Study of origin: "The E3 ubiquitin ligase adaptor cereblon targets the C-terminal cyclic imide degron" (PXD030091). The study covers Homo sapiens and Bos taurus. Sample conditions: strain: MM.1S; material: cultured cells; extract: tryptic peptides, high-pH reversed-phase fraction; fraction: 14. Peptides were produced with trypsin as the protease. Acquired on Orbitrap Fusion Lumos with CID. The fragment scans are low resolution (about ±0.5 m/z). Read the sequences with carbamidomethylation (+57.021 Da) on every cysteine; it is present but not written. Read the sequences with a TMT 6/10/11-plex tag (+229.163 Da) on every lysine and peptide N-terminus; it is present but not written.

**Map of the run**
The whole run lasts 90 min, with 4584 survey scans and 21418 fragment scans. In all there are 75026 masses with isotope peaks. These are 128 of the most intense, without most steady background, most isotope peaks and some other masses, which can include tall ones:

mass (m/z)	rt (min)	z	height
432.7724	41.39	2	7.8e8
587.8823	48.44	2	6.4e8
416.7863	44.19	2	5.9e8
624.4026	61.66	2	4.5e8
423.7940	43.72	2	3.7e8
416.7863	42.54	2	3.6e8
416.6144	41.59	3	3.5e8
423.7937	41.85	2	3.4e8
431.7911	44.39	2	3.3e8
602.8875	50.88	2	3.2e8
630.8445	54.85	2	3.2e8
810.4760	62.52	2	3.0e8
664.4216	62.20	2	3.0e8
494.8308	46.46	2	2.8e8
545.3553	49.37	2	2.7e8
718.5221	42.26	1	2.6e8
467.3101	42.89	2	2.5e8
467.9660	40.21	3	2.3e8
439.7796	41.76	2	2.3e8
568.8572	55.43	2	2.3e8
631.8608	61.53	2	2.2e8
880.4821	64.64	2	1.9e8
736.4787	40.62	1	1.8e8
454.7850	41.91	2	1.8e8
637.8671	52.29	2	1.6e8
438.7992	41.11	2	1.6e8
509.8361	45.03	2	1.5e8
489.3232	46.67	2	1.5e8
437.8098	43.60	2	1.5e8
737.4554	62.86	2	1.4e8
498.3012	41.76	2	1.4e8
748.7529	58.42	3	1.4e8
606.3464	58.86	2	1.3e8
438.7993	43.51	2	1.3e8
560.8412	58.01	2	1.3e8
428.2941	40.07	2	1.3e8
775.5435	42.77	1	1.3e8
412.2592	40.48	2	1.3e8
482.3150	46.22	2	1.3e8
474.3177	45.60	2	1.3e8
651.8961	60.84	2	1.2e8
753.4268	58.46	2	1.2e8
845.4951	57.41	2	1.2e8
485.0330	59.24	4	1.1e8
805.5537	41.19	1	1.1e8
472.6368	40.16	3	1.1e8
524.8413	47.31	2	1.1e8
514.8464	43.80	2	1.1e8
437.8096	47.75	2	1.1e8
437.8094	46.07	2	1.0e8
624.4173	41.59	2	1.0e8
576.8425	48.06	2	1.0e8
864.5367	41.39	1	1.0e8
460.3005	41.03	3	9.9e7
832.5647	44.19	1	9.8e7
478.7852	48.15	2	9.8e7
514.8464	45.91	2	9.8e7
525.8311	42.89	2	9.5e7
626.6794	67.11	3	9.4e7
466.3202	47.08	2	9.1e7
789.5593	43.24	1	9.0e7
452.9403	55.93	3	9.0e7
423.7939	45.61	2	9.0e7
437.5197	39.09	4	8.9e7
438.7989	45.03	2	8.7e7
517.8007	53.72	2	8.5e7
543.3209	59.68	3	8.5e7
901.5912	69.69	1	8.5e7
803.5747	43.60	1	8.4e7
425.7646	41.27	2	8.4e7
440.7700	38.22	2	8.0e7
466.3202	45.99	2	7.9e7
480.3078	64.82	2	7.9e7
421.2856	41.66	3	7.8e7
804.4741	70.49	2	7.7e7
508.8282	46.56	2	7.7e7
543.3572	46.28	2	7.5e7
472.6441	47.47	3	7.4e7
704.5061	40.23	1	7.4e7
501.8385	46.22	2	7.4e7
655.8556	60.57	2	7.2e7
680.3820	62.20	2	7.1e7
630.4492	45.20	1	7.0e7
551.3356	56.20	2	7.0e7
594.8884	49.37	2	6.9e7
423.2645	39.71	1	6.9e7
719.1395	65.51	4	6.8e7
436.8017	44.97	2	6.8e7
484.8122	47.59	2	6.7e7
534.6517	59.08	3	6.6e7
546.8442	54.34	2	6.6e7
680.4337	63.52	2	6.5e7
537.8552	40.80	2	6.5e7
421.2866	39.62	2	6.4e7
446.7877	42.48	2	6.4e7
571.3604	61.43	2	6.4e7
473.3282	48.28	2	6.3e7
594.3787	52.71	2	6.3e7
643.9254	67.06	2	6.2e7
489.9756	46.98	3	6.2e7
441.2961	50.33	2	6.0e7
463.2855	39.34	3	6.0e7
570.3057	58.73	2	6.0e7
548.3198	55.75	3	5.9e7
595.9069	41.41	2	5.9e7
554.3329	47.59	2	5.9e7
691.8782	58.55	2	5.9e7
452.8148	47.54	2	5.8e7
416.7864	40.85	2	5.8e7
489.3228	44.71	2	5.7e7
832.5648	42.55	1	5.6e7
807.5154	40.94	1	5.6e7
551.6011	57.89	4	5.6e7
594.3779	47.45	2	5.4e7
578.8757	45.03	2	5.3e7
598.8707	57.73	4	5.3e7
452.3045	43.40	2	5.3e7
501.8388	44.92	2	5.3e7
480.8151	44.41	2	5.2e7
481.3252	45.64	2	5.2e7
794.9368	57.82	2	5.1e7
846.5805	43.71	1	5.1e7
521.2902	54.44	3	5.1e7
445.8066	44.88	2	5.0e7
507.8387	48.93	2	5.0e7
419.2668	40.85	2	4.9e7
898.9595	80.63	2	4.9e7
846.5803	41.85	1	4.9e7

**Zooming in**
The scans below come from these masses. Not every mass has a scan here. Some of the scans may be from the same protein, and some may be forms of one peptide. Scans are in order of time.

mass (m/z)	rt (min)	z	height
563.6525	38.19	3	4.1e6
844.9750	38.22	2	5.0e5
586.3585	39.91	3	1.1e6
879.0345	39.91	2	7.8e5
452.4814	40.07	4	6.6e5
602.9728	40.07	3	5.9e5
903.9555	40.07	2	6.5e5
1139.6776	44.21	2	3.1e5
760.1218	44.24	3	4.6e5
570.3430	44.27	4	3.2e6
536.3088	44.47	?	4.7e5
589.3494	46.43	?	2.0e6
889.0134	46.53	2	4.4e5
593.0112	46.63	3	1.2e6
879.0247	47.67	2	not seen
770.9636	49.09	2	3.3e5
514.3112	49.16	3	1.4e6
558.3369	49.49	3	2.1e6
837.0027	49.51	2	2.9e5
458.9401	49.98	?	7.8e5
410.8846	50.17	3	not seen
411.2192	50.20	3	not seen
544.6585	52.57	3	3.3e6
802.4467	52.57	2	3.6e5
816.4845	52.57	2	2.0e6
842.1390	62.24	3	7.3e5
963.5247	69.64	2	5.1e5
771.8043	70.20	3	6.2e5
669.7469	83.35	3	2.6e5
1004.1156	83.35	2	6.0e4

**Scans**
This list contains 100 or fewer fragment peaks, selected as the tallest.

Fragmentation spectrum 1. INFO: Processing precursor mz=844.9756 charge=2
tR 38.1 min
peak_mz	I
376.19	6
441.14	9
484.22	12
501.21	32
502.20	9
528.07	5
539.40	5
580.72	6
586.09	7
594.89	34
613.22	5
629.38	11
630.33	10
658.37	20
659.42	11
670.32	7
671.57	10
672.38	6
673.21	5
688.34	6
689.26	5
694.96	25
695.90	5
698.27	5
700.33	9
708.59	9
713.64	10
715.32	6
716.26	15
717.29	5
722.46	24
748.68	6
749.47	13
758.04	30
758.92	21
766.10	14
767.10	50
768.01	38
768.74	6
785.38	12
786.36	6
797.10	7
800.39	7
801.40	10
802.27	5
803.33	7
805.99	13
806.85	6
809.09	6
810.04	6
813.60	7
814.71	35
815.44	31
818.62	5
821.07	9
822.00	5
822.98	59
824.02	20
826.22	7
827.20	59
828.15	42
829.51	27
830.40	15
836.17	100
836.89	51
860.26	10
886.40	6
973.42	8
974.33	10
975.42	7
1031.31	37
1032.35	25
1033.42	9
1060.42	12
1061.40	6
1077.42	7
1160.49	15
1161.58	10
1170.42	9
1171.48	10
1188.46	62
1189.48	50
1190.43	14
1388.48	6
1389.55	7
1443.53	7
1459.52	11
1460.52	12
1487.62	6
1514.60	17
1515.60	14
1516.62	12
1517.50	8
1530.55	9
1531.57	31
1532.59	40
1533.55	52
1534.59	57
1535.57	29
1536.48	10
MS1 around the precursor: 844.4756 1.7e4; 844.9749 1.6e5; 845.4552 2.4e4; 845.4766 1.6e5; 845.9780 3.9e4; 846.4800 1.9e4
Possible sequences:
- AKGNGSSQPGTAR, 99%
Annotation: precursor-H2O(2+) (836.17), b(8) (1188.46), precursor-NH3(2+) (836.89), b(8) iso1 (1189.48), y(11) (1031.31), b(8)(2+) (594.89), y(5) (501.21), b(12)(2+) (758.04), b(4) (829.51), y(11) iso1 (1032.35), y(12)(2+) (694.96), b(11)(2+) (722.46), b(2) (658.37), b(12) (1514.60), b(4) iso1 (830.40), y(7) (716.26), b(12) iso1 (1515.60), y(5)-NH3 (484.22), b(7) (1060.42), y(8)-H2O (785.38), b(2) iso1 (659.42), y(6) (629.38), a(4) (801.40), y(9) (860.26), y(10) (974.33), b(8)-NH3 (1171.48), b(8)-H2O (1170.42), y(5) iso1 (502.20), b(6) (973.42), b(11) (1443.53), y(10) iso1 (975.42), y(8) (803.33), b(7) iso1 (1061.40), b(5) (886.40), b(3) (715.32), y(7) iso1 (717.29)

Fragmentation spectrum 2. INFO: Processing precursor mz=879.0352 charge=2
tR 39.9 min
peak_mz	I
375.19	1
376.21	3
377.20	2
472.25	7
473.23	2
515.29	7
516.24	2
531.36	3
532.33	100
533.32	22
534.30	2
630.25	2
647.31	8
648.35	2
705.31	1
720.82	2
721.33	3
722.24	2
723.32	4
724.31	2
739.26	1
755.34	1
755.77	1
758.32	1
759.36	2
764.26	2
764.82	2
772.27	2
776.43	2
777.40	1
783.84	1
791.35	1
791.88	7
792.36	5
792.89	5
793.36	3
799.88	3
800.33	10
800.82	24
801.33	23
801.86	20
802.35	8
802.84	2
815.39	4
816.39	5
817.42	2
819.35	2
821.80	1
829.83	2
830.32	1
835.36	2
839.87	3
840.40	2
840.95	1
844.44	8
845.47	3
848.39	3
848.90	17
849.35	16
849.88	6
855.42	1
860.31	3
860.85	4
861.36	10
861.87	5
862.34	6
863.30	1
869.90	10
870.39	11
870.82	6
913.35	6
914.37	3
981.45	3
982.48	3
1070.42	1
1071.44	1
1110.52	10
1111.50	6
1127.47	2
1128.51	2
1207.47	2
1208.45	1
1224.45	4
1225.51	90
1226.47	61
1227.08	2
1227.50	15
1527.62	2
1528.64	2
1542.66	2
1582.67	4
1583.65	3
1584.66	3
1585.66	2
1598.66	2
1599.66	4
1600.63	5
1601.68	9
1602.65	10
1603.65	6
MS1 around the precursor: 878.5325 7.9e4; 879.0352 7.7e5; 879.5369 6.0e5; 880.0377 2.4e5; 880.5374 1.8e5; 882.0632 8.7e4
Possible sequences:
- SGLKHEDKR, 99%
Annotation: y(2) (532.33), b(7) (1225.51), b(7) iso1 (1226.47), y(2) iso1 (533.32), precursor-H2O(2+) (869.90), b(6) (1110.52), b(4) (844.44), y(3) (647.31), y(2)-NH3 (515.29), b(6) iso1 (1111.50), y(5) (913.35), b(5) (981.45), b(4) iso1 (845.47), b(5) iso1 (982.48), y(5) iso1 (914.37), y(2)-NH3 iso1 (516.24), y(3) iso1 (648.35)

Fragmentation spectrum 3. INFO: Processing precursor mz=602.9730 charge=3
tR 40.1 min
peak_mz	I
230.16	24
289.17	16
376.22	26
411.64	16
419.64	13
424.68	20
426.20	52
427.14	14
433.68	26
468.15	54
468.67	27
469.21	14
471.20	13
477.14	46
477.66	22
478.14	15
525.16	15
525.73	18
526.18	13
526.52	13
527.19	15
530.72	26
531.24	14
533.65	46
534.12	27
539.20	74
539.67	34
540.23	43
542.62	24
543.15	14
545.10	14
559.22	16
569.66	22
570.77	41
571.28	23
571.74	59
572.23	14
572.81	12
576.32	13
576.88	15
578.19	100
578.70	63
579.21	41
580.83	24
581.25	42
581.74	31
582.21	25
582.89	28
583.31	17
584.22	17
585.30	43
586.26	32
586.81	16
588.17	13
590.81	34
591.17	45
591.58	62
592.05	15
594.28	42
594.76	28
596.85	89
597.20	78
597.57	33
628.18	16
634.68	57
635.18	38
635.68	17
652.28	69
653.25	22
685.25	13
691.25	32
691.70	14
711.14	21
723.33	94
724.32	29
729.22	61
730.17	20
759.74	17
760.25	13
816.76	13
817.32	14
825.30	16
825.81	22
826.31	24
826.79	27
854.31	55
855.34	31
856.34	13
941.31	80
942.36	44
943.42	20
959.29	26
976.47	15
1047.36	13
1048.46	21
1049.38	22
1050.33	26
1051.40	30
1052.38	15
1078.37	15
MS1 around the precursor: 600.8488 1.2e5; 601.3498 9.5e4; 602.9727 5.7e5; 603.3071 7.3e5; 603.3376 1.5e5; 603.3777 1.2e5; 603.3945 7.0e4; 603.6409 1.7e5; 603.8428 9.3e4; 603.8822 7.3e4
Possible sequences:
- CHTTHSMALIHNR, 99%
Annotation: b(8)(2+) (578.19), y(6) (723.33), precursor-H2O(3+) (596.85), y(8) (941.31), y(4) (539.20), y(5) (652.28), b(4) (729.22), b(9)(2+) (634.68), y(7) (854.31), y(3) (426.20), b(6)(2+) (477.14), y(8) iso1 (942.36), y(9)(2+) (539.67), b(10)(2+) (691.25), y(7) iso1 (855.34), y(6) iso1 (724.32), b(5)(2+) (433.68), b(7)(2+) (542.62), y(5) iso1 (653.25), b(4) iso1 (730.17), b(11)(2+) (759.74), y(2) (289.17), b(3) (628.18), b(2) (527.19), y(9) (1078.37), y(3) iso1 (427.14), b(12)(2+) (816.76), y(8)(2+) (471.20)

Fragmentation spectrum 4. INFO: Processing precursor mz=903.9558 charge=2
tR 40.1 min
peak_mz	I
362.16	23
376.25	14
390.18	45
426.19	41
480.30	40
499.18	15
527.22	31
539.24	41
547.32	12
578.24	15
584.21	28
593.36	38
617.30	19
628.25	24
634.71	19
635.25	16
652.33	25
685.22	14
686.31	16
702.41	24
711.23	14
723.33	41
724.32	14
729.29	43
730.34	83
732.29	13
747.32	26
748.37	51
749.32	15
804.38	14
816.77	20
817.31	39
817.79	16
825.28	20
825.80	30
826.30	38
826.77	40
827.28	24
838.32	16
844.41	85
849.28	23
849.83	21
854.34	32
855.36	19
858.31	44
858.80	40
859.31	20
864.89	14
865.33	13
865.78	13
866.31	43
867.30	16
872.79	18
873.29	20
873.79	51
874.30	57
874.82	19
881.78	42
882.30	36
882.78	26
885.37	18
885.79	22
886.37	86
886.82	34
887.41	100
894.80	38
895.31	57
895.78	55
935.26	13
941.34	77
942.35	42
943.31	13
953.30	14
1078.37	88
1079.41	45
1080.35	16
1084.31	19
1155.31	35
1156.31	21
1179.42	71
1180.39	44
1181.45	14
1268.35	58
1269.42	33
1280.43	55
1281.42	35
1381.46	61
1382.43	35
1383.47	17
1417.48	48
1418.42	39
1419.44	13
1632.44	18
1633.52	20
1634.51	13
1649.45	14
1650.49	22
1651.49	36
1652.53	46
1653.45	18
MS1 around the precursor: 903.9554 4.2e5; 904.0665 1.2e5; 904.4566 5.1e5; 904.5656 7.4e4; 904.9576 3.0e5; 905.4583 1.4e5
The same neutral mass as scan 3, in a different charge state and at about the same time. Shared peaks include that scan's b(8)(2+), y(3), y(4), y(5), y(6), y(7), y(8) and y(9).
Possible sequences:
- CHTTHSMALIHNR, 99%
Annotation: y(9) (1078.37), y(8) (941.34), y(10) (1179.42), b(10) (1381.46), b(9) (1268.35), y(11) (1280.43), y(12) (1417.48), b(1) (390.18), y(9) iso1 (1079.41), y(10) iso1 (1180.39), b(4) (729.29), b(5) (866.31), y(8) iso1 (942.35), y(6) (723.33), y(4) (539.24), y(3) (426.19), y(12) iso1 (1418.42), precursor-H2O(2+) (894.80), b(10) iso1 (1382.43), b(8) (1155.31), y(11) iso1 (1281.42), b(9) iso1 (1269.42), y(7) (854.34), b(2) (527.22), y(5) (652.33), b(3) (628.25), a(1) or y(6)(2+) (362.16), b(8) iso1 (1156.31), b(12) iso1 (1633.52), b(7) (1084.31), y(7) iso1 (855.36), b(12) (1632.44), a(5) (838.32), b(5) iso1 (867.30), a(2) (499.18), b(8)(2+) (578.24), b(4)-H2O (711.23), y(6) iso1 (724.32), b(6) (953.30), b(6)-H2O (935.26)

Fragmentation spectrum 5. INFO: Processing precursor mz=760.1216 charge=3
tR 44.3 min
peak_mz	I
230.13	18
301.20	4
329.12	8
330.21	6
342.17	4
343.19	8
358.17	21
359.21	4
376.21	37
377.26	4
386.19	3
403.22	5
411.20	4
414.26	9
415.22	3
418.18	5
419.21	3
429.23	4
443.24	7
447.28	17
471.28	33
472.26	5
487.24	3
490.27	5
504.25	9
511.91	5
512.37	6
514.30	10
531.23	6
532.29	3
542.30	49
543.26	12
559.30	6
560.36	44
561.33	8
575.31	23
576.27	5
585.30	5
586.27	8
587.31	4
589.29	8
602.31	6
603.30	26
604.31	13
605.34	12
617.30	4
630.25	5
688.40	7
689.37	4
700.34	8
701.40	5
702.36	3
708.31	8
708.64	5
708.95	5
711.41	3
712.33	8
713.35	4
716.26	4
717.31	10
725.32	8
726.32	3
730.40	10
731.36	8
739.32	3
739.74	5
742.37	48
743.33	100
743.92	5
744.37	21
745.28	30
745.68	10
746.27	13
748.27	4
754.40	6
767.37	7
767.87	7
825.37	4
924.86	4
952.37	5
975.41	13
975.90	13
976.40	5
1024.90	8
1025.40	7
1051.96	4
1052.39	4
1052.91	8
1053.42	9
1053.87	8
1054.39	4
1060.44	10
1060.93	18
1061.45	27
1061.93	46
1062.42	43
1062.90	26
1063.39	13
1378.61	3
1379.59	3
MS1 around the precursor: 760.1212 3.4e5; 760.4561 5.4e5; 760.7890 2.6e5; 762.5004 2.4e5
Possible sequences:
- VTAEDKGTGNKNK, 85%
- something else, 15%
Annotation: y(6)(2+) (560.36), y(1) (376.21), b(5) (745.28), y(1)-H2O (358.17), y(12)(2+) (975.41), a(5) (717.31), b(1) (329.12), y(7)(2+) (589.29), y(2) (490.27), b(4) (630.25), a(1) (301.20), y(1) iso1 (377.26)

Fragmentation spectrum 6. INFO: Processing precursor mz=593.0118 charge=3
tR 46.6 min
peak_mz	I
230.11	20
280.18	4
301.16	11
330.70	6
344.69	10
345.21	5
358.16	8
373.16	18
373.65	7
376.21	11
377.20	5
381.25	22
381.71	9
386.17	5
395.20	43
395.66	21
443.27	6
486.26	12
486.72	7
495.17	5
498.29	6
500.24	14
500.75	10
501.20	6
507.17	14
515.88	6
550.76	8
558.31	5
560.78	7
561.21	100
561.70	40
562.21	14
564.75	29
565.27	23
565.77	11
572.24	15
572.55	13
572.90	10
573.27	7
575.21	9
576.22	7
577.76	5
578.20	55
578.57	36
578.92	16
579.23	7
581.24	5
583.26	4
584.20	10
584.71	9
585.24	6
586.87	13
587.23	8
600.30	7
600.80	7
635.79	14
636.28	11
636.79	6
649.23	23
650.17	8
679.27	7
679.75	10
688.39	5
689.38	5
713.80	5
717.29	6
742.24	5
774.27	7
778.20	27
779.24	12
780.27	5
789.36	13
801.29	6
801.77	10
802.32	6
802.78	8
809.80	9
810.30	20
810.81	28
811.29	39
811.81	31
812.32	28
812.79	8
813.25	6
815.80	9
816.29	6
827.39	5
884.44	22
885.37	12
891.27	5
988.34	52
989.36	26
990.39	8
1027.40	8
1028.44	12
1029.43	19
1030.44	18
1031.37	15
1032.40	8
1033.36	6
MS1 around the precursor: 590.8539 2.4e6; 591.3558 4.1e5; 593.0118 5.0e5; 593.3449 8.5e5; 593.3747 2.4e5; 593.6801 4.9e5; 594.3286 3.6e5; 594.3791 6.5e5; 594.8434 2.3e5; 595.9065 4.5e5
Possible sequences:
- KTTPIEAASSGTR, 99%
Annotation: y(6) (578.20), y(10) (988.34), b(3)(2+) (395.20), b(6)(2+) (564.75), y(8) (778.20), y(10) iso1 (989.36), y(7) (649.23), b(8)(2+) (635.79), b(5)(2+) (500.24), y(5) (507.17), b(3) (789.36), y(8) iso1 (779.24), b(12)(2+) (801.77), b(2)(2+) (344.69), y(7) iso1 (650.17), b(7)(2+) (600.30), y(9) (891.27), b(2) (688.39)

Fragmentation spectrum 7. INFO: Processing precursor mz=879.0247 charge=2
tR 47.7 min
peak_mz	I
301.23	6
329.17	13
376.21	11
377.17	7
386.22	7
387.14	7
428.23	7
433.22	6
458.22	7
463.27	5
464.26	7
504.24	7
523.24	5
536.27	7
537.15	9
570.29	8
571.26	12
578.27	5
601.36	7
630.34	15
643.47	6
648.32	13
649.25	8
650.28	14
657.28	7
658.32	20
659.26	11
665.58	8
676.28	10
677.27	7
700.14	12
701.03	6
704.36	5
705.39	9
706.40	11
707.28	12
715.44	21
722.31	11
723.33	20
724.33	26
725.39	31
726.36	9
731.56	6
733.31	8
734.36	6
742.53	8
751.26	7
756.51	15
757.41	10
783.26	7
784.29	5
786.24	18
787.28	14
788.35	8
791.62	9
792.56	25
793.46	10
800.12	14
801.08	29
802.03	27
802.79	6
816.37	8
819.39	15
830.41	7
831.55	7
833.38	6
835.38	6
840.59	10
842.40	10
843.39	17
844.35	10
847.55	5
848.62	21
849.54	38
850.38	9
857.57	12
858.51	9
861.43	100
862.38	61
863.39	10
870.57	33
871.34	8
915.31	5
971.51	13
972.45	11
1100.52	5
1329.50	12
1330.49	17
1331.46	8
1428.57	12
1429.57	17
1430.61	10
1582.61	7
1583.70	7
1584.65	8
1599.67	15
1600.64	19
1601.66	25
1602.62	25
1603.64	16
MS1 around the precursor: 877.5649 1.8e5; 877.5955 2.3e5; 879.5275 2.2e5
Possible sequences:
- VVGKEQGQNLAR, 90%
Annotation: y(6) (658.32), y(7) (786.24), b(5) (971.51), b(1) (329.17), y(10) (1329.50), b(9)(2+) (700.14), y(11) (1428.57), y(6) iso1 (659.26), b(4) (842.40), y(10)(2+) (665.58), y(8)(2+) (458.22), y(5) (601.36), b(2) (428.23), a(1) (301.23), y(8) (915.31)

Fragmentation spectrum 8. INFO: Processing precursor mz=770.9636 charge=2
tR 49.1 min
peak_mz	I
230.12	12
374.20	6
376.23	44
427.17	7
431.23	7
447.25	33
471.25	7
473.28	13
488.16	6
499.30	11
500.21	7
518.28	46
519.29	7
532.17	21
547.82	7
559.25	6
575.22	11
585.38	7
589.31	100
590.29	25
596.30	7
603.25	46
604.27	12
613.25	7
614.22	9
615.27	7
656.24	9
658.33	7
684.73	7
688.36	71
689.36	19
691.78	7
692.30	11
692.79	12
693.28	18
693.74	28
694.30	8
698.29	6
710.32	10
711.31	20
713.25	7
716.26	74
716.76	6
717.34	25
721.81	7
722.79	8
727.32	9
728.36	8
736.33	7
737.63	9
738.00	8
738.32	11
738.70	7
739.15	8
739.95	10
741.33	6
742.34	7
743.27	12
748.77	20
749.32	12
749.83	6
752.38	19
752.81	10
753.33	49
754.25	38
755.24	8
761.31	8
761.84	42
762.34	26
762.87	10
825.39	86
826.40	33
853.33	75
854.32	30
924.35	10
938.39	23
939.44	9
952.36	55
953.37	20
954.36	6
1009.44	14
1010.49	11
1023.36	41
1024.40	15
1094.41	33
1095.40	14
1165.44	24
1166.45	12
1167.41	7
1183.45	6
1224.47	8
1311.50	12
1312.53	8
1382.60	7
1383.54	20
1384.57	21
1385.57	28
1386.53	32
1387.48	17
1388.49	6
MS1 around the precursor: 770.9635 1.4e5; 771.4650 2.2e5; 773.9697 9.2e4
Possible sequences:
- SGGTALHVAAAK, 99%
Annotation: y(4) (589.31), y(6) (825.39), b(7) (853.33), b(6) (716.26), y(5) (688.36), b(8) (952.36), b(5) (603.25), y(3) (518.28), y(1) (376.23), precursor-H2O(2+) (761.84), b(9) (1023.36), y(2) (447.25), b(10) (1094.41), y(6) iso1 (826.40), b(7) iso1 (854.32), y(4) iso1 (590.29), b(11) (1165.44), y(7) (938.39), b(4) (532.17), b(8) iso1 (953.37), y(5) iso1 (689.36), b(9) iso1 (1024.40), b(10) iso1 (1095.40), y(8) (1009.44), b(5) iso1 (604.27), b(11) iso1 (1166.45), a(5) (575.22), y(8) iso1 (1010.49), y(7) iso1 (939.44), y(11) (1224.47), b(5)-H2O (585.38), b(3) (431.23), y(3) iso1 (519.29), b(2) (374.20), b(6)-H2O (698.29)

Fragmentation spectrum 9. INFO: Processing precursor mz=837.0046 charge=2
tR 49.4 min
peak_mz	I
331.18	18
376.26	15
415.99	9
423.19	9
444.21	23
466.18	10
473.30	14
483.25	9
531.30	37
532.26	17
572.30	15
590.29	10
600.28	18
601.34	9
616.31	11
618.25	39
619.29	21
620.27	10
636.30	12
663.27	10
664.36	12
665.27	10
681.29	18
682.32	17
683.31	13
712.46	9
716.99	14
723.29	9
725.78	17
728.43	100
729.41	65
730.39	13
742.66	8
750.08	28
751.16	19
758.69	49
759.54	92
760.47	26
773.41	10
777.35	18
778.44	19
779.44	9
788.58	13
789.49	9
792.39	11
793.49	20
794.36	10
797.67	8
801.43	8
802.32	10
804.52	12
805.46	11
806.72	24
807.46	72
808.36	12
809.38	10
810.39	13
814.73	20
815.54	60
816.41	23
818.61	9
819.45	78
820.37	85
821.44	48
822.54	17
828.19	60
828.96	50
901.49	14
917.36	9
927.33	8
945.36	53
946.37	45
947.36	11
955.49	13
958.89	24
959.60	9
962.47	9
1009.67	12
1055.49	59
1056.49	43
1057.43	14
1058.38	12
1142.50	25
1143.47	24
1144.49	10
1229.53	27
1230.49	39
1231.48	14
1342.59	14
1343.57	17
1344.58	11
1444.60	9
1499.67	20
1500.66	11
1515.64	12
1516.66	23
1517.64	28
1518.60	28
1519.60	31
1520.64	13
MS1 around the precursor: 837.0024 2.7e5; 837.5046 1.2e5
Possible sequences:
- TLSSPTEPVKR, 99%
Annotation: y(4) (728.43), precursor-H2O(2+) (828.19), y(7) (1055.49), b(7) (945.36), y(7) iso1 (1056.49), b(4) (618.25), b(3) (531.30), y(9) (1229.53), y(8) (1142.50), b(2) (444.21), b(4)-H2O (600.28), b(1) (331.18), y(2) (532.26), y(10) (1342.59), a(4) (590.29), b(4)-H2O iso1 (601.34), b(7)-H2O (927.33)

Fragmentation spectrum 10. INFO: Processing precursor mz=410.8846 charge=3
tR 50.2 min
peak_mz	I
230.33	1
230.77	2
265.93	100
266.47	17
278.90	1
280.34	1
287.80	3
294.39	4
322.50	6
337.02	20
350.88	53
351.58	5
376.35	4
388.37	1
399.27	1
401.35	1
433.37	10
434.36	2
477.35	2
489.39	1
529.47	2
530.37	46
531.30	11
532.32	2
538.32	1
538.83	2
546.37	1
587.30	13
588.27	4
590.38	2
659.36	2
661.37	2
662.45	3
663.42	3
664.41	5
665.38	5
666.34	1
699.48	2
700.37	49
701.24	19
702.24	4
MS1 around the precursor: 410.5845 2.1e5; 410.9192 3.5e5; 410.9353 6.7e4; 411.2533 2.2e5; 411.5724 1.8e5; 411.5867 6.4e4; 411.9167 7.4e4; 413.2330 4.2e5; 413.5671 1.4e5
Possible sequences: none found

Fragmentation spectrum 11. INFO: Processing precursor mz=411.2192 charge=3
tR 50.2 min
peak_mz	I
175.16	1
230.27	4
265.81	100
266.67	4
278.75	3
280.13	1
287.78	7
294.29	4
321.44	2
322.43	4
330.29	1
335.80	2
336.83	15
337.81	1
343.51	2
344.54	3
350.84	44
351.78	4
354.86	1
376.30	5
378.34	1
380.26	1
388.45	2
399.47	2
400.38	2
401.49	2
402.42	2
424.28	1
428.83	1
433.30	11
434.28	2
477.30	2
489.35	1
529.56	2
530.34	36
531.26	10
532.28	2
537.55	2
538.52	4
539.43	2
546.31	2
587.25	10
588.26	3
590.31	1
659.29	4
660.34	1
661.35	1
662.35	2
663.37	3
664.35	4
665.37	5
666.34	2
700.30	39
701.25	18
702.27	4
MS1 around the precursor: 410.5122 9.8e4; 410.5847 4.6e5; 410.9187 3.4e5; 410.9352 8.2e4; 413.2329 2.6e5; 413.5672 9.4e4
Possible sequences: unidentified

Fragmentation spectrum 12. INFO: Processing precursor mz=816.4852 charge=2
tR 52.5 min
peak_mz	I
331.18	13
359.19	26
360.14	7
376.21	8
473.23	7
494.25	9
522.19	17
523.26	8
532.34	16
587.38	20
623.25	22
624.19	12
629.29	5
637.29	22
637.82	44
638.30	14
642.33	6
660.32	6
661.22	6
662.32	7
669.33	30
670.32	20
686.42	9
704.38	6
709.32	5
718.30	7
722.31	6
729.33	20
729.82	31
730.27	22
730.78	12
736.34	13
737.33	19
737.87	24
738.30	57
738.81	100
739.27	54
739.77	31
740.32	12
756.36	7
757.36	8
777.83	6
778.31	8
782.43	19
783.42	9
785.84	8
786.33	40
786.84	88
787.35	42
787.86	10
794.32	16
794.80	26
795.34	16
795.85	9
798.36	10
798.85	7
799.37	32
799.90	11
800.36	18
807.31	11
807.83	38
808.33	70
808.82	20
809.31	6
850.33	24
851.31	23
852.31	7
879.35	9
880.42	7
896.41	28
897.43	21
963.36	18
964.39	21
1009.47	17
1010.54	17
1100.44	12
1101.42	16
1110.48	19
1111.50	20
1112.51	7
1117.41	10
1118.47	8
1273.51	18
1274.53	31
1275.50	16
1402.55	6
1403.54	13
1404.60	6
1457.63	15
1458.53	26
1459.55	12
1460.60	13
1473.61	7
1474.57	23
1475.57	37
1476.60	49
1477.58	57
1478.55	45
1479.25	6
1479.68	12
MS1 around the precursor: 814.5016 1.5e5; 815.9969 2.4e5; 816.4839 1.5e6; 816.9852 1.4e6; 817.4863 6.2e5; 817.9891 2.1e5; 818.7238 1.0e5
Possible sequences:
- EYTINIHKR, 99%
Annotation: precursor-NH3(2+) (808.33), y(8)(2+) (637.82), precursor-H2O(2+) (807.83), y(3) (669.33), y(5) (896.41), b(1) (359.19), b(5) (850.33), b(3) (623.25), y(5) iso1 (897.43), y(4) (782.43), y(7) (1110.48), b(6) (963.36), y(8) (1273.51), b(2) (522.19), y(6) (1009.47), y(2) (532.34), b(8) (1457.63), a(1) (331.18), b(4) (736.34), b(7) (1100.44), y(4) iso1 (783.42), a(2) (494.25), y(5)-NH3 (879.35), b(2) iso1 (523.26), b(4)-H2O (718.30), b(1) iso1 (360.14)

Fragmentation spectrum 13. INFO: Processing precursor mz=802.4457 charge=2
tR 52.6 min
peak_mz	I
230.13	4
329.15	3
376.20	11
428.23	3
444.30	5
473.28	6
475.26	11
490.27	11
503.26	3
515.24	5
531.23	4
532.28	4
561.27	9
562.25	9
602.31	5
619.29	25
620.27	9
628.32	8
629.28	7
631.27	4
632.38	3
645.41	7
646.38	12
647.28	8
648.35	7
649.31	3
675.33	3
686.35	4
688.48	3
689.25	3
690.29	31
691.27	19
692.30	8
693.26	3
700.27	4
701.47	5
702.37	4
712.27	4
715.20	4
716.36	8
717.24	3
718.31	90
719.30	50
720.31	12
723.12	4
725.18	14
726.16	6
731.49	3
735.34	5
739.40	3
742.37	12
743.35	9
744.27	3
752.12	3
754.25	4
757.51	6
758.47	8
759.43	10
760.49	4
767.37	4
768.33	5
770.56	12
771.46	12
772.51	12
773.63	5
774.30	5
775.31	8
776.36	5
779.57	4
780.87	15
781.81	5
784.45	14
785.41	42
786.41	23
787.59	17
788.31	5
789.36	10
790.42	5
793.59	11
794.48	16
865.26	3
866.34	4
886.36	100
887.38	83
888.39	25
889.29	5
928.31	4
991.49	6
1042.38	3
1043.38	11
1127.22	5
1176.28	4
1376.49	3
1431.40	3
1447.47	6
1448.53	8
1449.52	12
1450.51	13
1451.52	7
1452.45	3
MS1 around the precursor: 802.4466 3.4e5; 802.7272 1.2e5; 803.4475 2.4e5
Possible sequences:
- SGTSGVPPMAGGK, 99%
Annotation: y(7) (886.36), b(6) (718.31), b(6) iso1 (719.30), a(6) (690.29), b(5) (619.29), y(1) (376.20), precursor-H2O(2+) (793.59), b(3) (475.26), b(9) (1043.38), y(3) (490.27), y(6) (789.36), b(4) (562.25), b(5) iso1 (620.27), y(4) (561.27), y(3)-NH3 (473.28), y(6) iso1 (790.42), b(6)-H2O (700.27), y(5)-NH3 (675.33), y(9) (1042.38)

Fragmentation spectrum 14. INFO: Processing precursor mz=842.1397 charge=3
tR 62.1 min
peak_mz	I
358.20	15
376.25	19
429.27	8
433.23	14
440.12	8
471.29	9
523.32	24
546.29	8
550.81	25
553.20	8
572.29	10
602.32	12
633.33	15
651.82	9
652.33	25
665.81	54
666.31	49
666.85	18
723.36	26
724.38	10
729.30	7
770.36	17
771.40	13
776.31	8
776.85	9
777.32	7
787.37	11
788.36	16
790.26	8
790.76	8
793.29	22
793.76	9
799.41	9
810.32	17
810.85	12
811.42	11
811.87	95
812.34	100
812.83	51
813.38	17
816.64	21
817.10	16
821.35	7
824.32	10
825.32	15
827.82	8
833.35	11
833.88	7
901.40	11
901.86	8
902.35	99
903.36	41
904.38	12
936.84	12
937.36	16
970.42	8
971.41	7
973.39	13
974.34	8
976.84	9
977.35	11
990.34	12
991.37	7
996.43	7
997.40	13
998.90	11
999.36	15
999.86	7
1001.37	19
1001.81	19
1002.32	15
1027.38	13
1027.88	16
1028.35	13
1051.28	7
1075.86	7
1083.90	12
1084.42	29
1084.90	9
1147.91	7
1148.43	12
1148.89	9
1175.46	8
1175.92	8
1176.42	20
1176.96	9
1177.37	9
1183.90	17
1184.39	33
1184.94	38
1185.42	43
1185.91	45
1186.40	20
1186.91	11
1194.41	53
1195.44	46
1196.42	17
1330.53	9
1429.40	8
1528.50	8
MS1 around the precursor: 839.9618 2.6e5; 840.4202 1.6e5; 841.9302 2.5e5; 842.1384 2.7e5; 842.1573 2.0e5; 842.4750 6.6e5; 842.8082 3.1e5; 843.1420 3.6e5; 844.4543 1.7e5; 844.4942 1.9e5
Possible sequences:
- QLTSQDAKPTCLAEFK, 99%
Annotation: y(10)(2+) (812.34), b(6) (902.35), b(8)(2+) (665.81), y(8) (1194.41), y(8) iso1 (1195.44), b(6) iso1 (903.36), y(4) (723.36), y(3) (652.33), y(2) (523.32), y(1) (376.25), b(14)(2+) (1001.81), b(5)-NH3 (770.36), b(1) (358.20), b(7) (973.39), b(5) (787.37), b(12)(2+) (901.40), b(3) (572.29), y(4) iso1 (724.38), b(2) (471.29), b(7) iso1 (974.34), y(9)(2+) (776.31), y(6) (996.43)

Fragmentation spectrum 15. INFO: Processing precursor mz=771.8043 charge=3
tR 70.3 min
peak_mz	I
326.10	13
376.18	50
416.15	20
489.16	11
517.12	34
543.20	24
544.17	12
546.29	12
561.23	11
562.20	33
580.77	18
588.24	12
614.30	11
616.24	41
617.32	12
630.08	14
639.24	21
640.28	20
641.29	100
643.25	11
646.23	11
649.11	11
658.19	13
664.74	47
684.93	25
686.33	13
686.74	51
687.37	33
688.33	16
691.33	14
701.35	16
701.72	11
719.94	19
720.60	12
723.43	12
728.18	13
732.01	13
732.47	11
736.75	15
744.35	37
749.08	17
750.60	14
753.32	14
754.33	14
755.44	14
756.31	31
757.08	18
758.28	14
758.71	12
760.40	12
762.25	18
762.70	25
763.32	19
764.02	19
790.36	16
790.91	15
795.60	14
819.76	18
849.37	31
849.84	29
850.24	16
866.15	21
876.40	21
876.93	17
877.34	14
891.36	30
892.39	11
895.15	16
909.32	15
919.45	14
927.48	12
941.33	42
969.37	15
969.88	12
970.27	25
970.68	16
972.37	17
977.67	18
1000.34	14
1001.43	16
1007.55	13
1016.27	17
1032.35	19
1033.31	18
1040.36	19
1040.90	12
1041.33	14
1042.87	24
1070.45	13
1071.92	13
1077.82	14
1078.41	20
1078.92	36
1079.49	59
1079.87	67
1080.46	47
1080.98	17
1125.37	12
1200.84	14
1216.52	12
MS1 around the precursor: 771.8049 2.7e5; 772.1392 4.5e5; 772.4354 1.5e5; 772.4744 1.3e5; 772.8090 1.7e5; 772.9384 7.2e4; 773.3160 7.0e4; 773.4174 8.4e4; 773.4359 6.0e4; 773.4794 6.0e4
Possible sequences:
- GETVPLDVLQIKGEK, 99%
Annotation: b(10)(2+) (641.29), y(8)(2+) (686.74), y(1) (376.18), b(7) (941.33), b(4) (616.24), y(9)(2+) (744.35), b(3) (517.12), y(3) (562.20), y(11)(2+) (849.37), b(12)(2+) (876.40), b(2) (416.15), b(14)(2+) (969.37), y(4) (919.45), b(4) iso1 (617.32), a(3) (489.16)

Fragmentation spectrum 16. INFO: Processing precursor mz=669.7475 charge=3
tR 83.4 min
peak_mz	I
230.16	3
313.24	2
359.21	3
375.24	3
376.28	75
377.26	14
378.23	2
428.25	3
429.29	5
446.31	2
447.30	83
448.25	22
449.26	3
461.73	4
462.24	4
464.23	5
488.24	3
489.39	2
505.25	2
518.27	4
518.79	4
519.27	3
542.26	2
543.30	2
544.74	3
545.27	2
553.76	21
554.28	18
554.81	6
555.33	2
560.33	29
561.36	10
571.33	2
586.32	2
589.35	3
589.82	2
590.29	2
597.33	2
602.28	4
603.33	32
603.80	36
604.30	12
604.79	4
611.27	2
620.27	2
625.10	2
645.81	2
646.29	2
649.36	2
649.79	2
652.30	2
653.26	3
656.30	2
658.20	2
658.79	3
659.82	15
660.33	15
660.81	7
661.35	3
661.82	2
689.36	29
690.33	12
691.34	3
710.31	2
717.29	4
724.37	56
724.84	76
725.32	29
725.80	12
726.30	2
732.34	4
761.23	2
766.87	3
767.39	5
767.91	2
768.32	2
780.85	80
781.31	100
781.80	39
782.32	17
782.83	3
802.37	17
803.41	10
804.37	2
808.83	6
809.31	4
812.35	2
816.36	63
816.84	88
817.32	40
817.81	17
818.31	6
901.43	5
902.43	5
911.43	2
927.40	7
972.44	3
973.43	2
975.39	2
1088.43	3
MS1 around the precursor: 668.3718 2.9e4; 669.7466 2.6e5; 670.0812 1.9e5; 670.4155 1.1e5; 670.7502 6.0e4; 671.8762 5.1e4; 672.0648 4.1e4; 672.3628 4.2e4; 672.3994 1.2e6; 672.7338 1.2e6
Possible sequences:
- AEILHEIAVLELAK, 99%
Annotation: b(12)(2+) (781.31), b(13)(2+) (816.84), y(2) (447.30), b(11)(2+) (724.84), y(1) (376.28), b(9)(2+) (603.80), y(4) (689.36), y(3) (560.33), y(2) iso1 (448.25), b(8)(2+) (553.76), y(5) (802.37), b(10)(2+) (660.33), y(1) iso1 (377.26), y(4) iso1 (690.33), y(5) iso1 (803.41), y(3) iso1 (561.36), y(2)-H2O (429.29), b(7)(2+) (518.27), y(1)-NH3 (359.21)

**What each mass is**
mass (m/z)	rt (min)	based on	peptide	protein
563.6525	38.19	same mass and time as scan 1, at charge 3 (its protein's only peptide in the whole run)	AKGNGSSQPGTAR	RAB21 (rests on one peptide)
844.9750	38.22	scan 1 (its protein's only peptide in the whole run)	AKGNGSSQPGTAR	RAB21 (rests on one peptide)
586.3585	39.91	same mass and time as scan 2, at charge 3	SGLKHEDKR	SERBP1
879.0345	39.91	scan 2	SGLKHEDKR	SERBP1
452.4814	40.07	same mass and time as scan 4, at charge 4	CHTTHSMALIHNR	MCM4
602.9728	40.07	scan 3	CHTTHSMALIHNR	MCM4
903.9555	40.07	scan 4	CHTTHSMALIHNR	MCM4
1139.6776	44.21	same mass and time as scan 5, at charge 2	VTAEDKGTGNKNK	HSPA5
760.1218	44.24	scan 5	VTAEDKGTGNKNK	HSPA5
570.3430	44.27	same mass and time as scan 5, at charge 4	VTAEDKGTGNKNK	HSPA5
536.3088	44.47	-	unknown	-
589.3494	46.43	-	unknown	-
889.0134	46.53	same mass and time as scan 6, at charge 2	KTTPIEAASSGTR	HCLS1
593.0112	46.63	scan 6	KTTPIEAASSGTR	HCLS1
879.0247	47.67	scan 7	VVGKEQGQNLAR	RAP1B (or a close relative)
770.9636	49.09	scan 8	SGGTALHVAAAK	PPP1R12A
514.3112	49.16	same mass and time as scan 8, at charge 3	SGGTALHVAAAK	PPP1R12A
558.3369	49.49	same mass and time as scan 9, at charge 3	TLSSPTEPVKR	PSMB10
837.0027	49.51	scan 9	TLSSPTEPVKR	PSMB10
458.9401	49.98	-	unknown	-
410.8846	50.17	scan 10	unknown	-
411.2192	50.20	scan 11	unknown	-
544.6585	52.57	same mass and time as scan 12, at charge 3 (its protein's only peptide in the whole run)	EYTINIHKR	RPL31 (rests on one peptide)
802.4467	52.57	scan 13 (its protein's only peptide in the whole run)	SGTSGVPPMAGGK	KIFC1 (rests on one peptide)
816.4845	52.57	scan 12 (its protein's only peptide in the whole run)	EYTINIHKR	RPL31 (rests on one peptide)
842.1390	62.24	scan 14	QLTSQDAKPTCLAEFK	PTK2B
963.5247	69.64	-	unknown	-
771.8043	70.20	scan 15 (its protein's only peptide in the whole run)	GETVPLDVLQIKGEK	AGK (rests on one peptide)
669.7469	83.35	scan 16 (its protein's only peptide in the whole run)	AEILHEIAVLELAK	STK17B (rests on one peptide)
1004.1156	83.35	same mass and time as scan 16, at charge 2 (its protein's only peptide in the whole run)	AEILHEIAVLELAK	STK17B (rests on one peptide)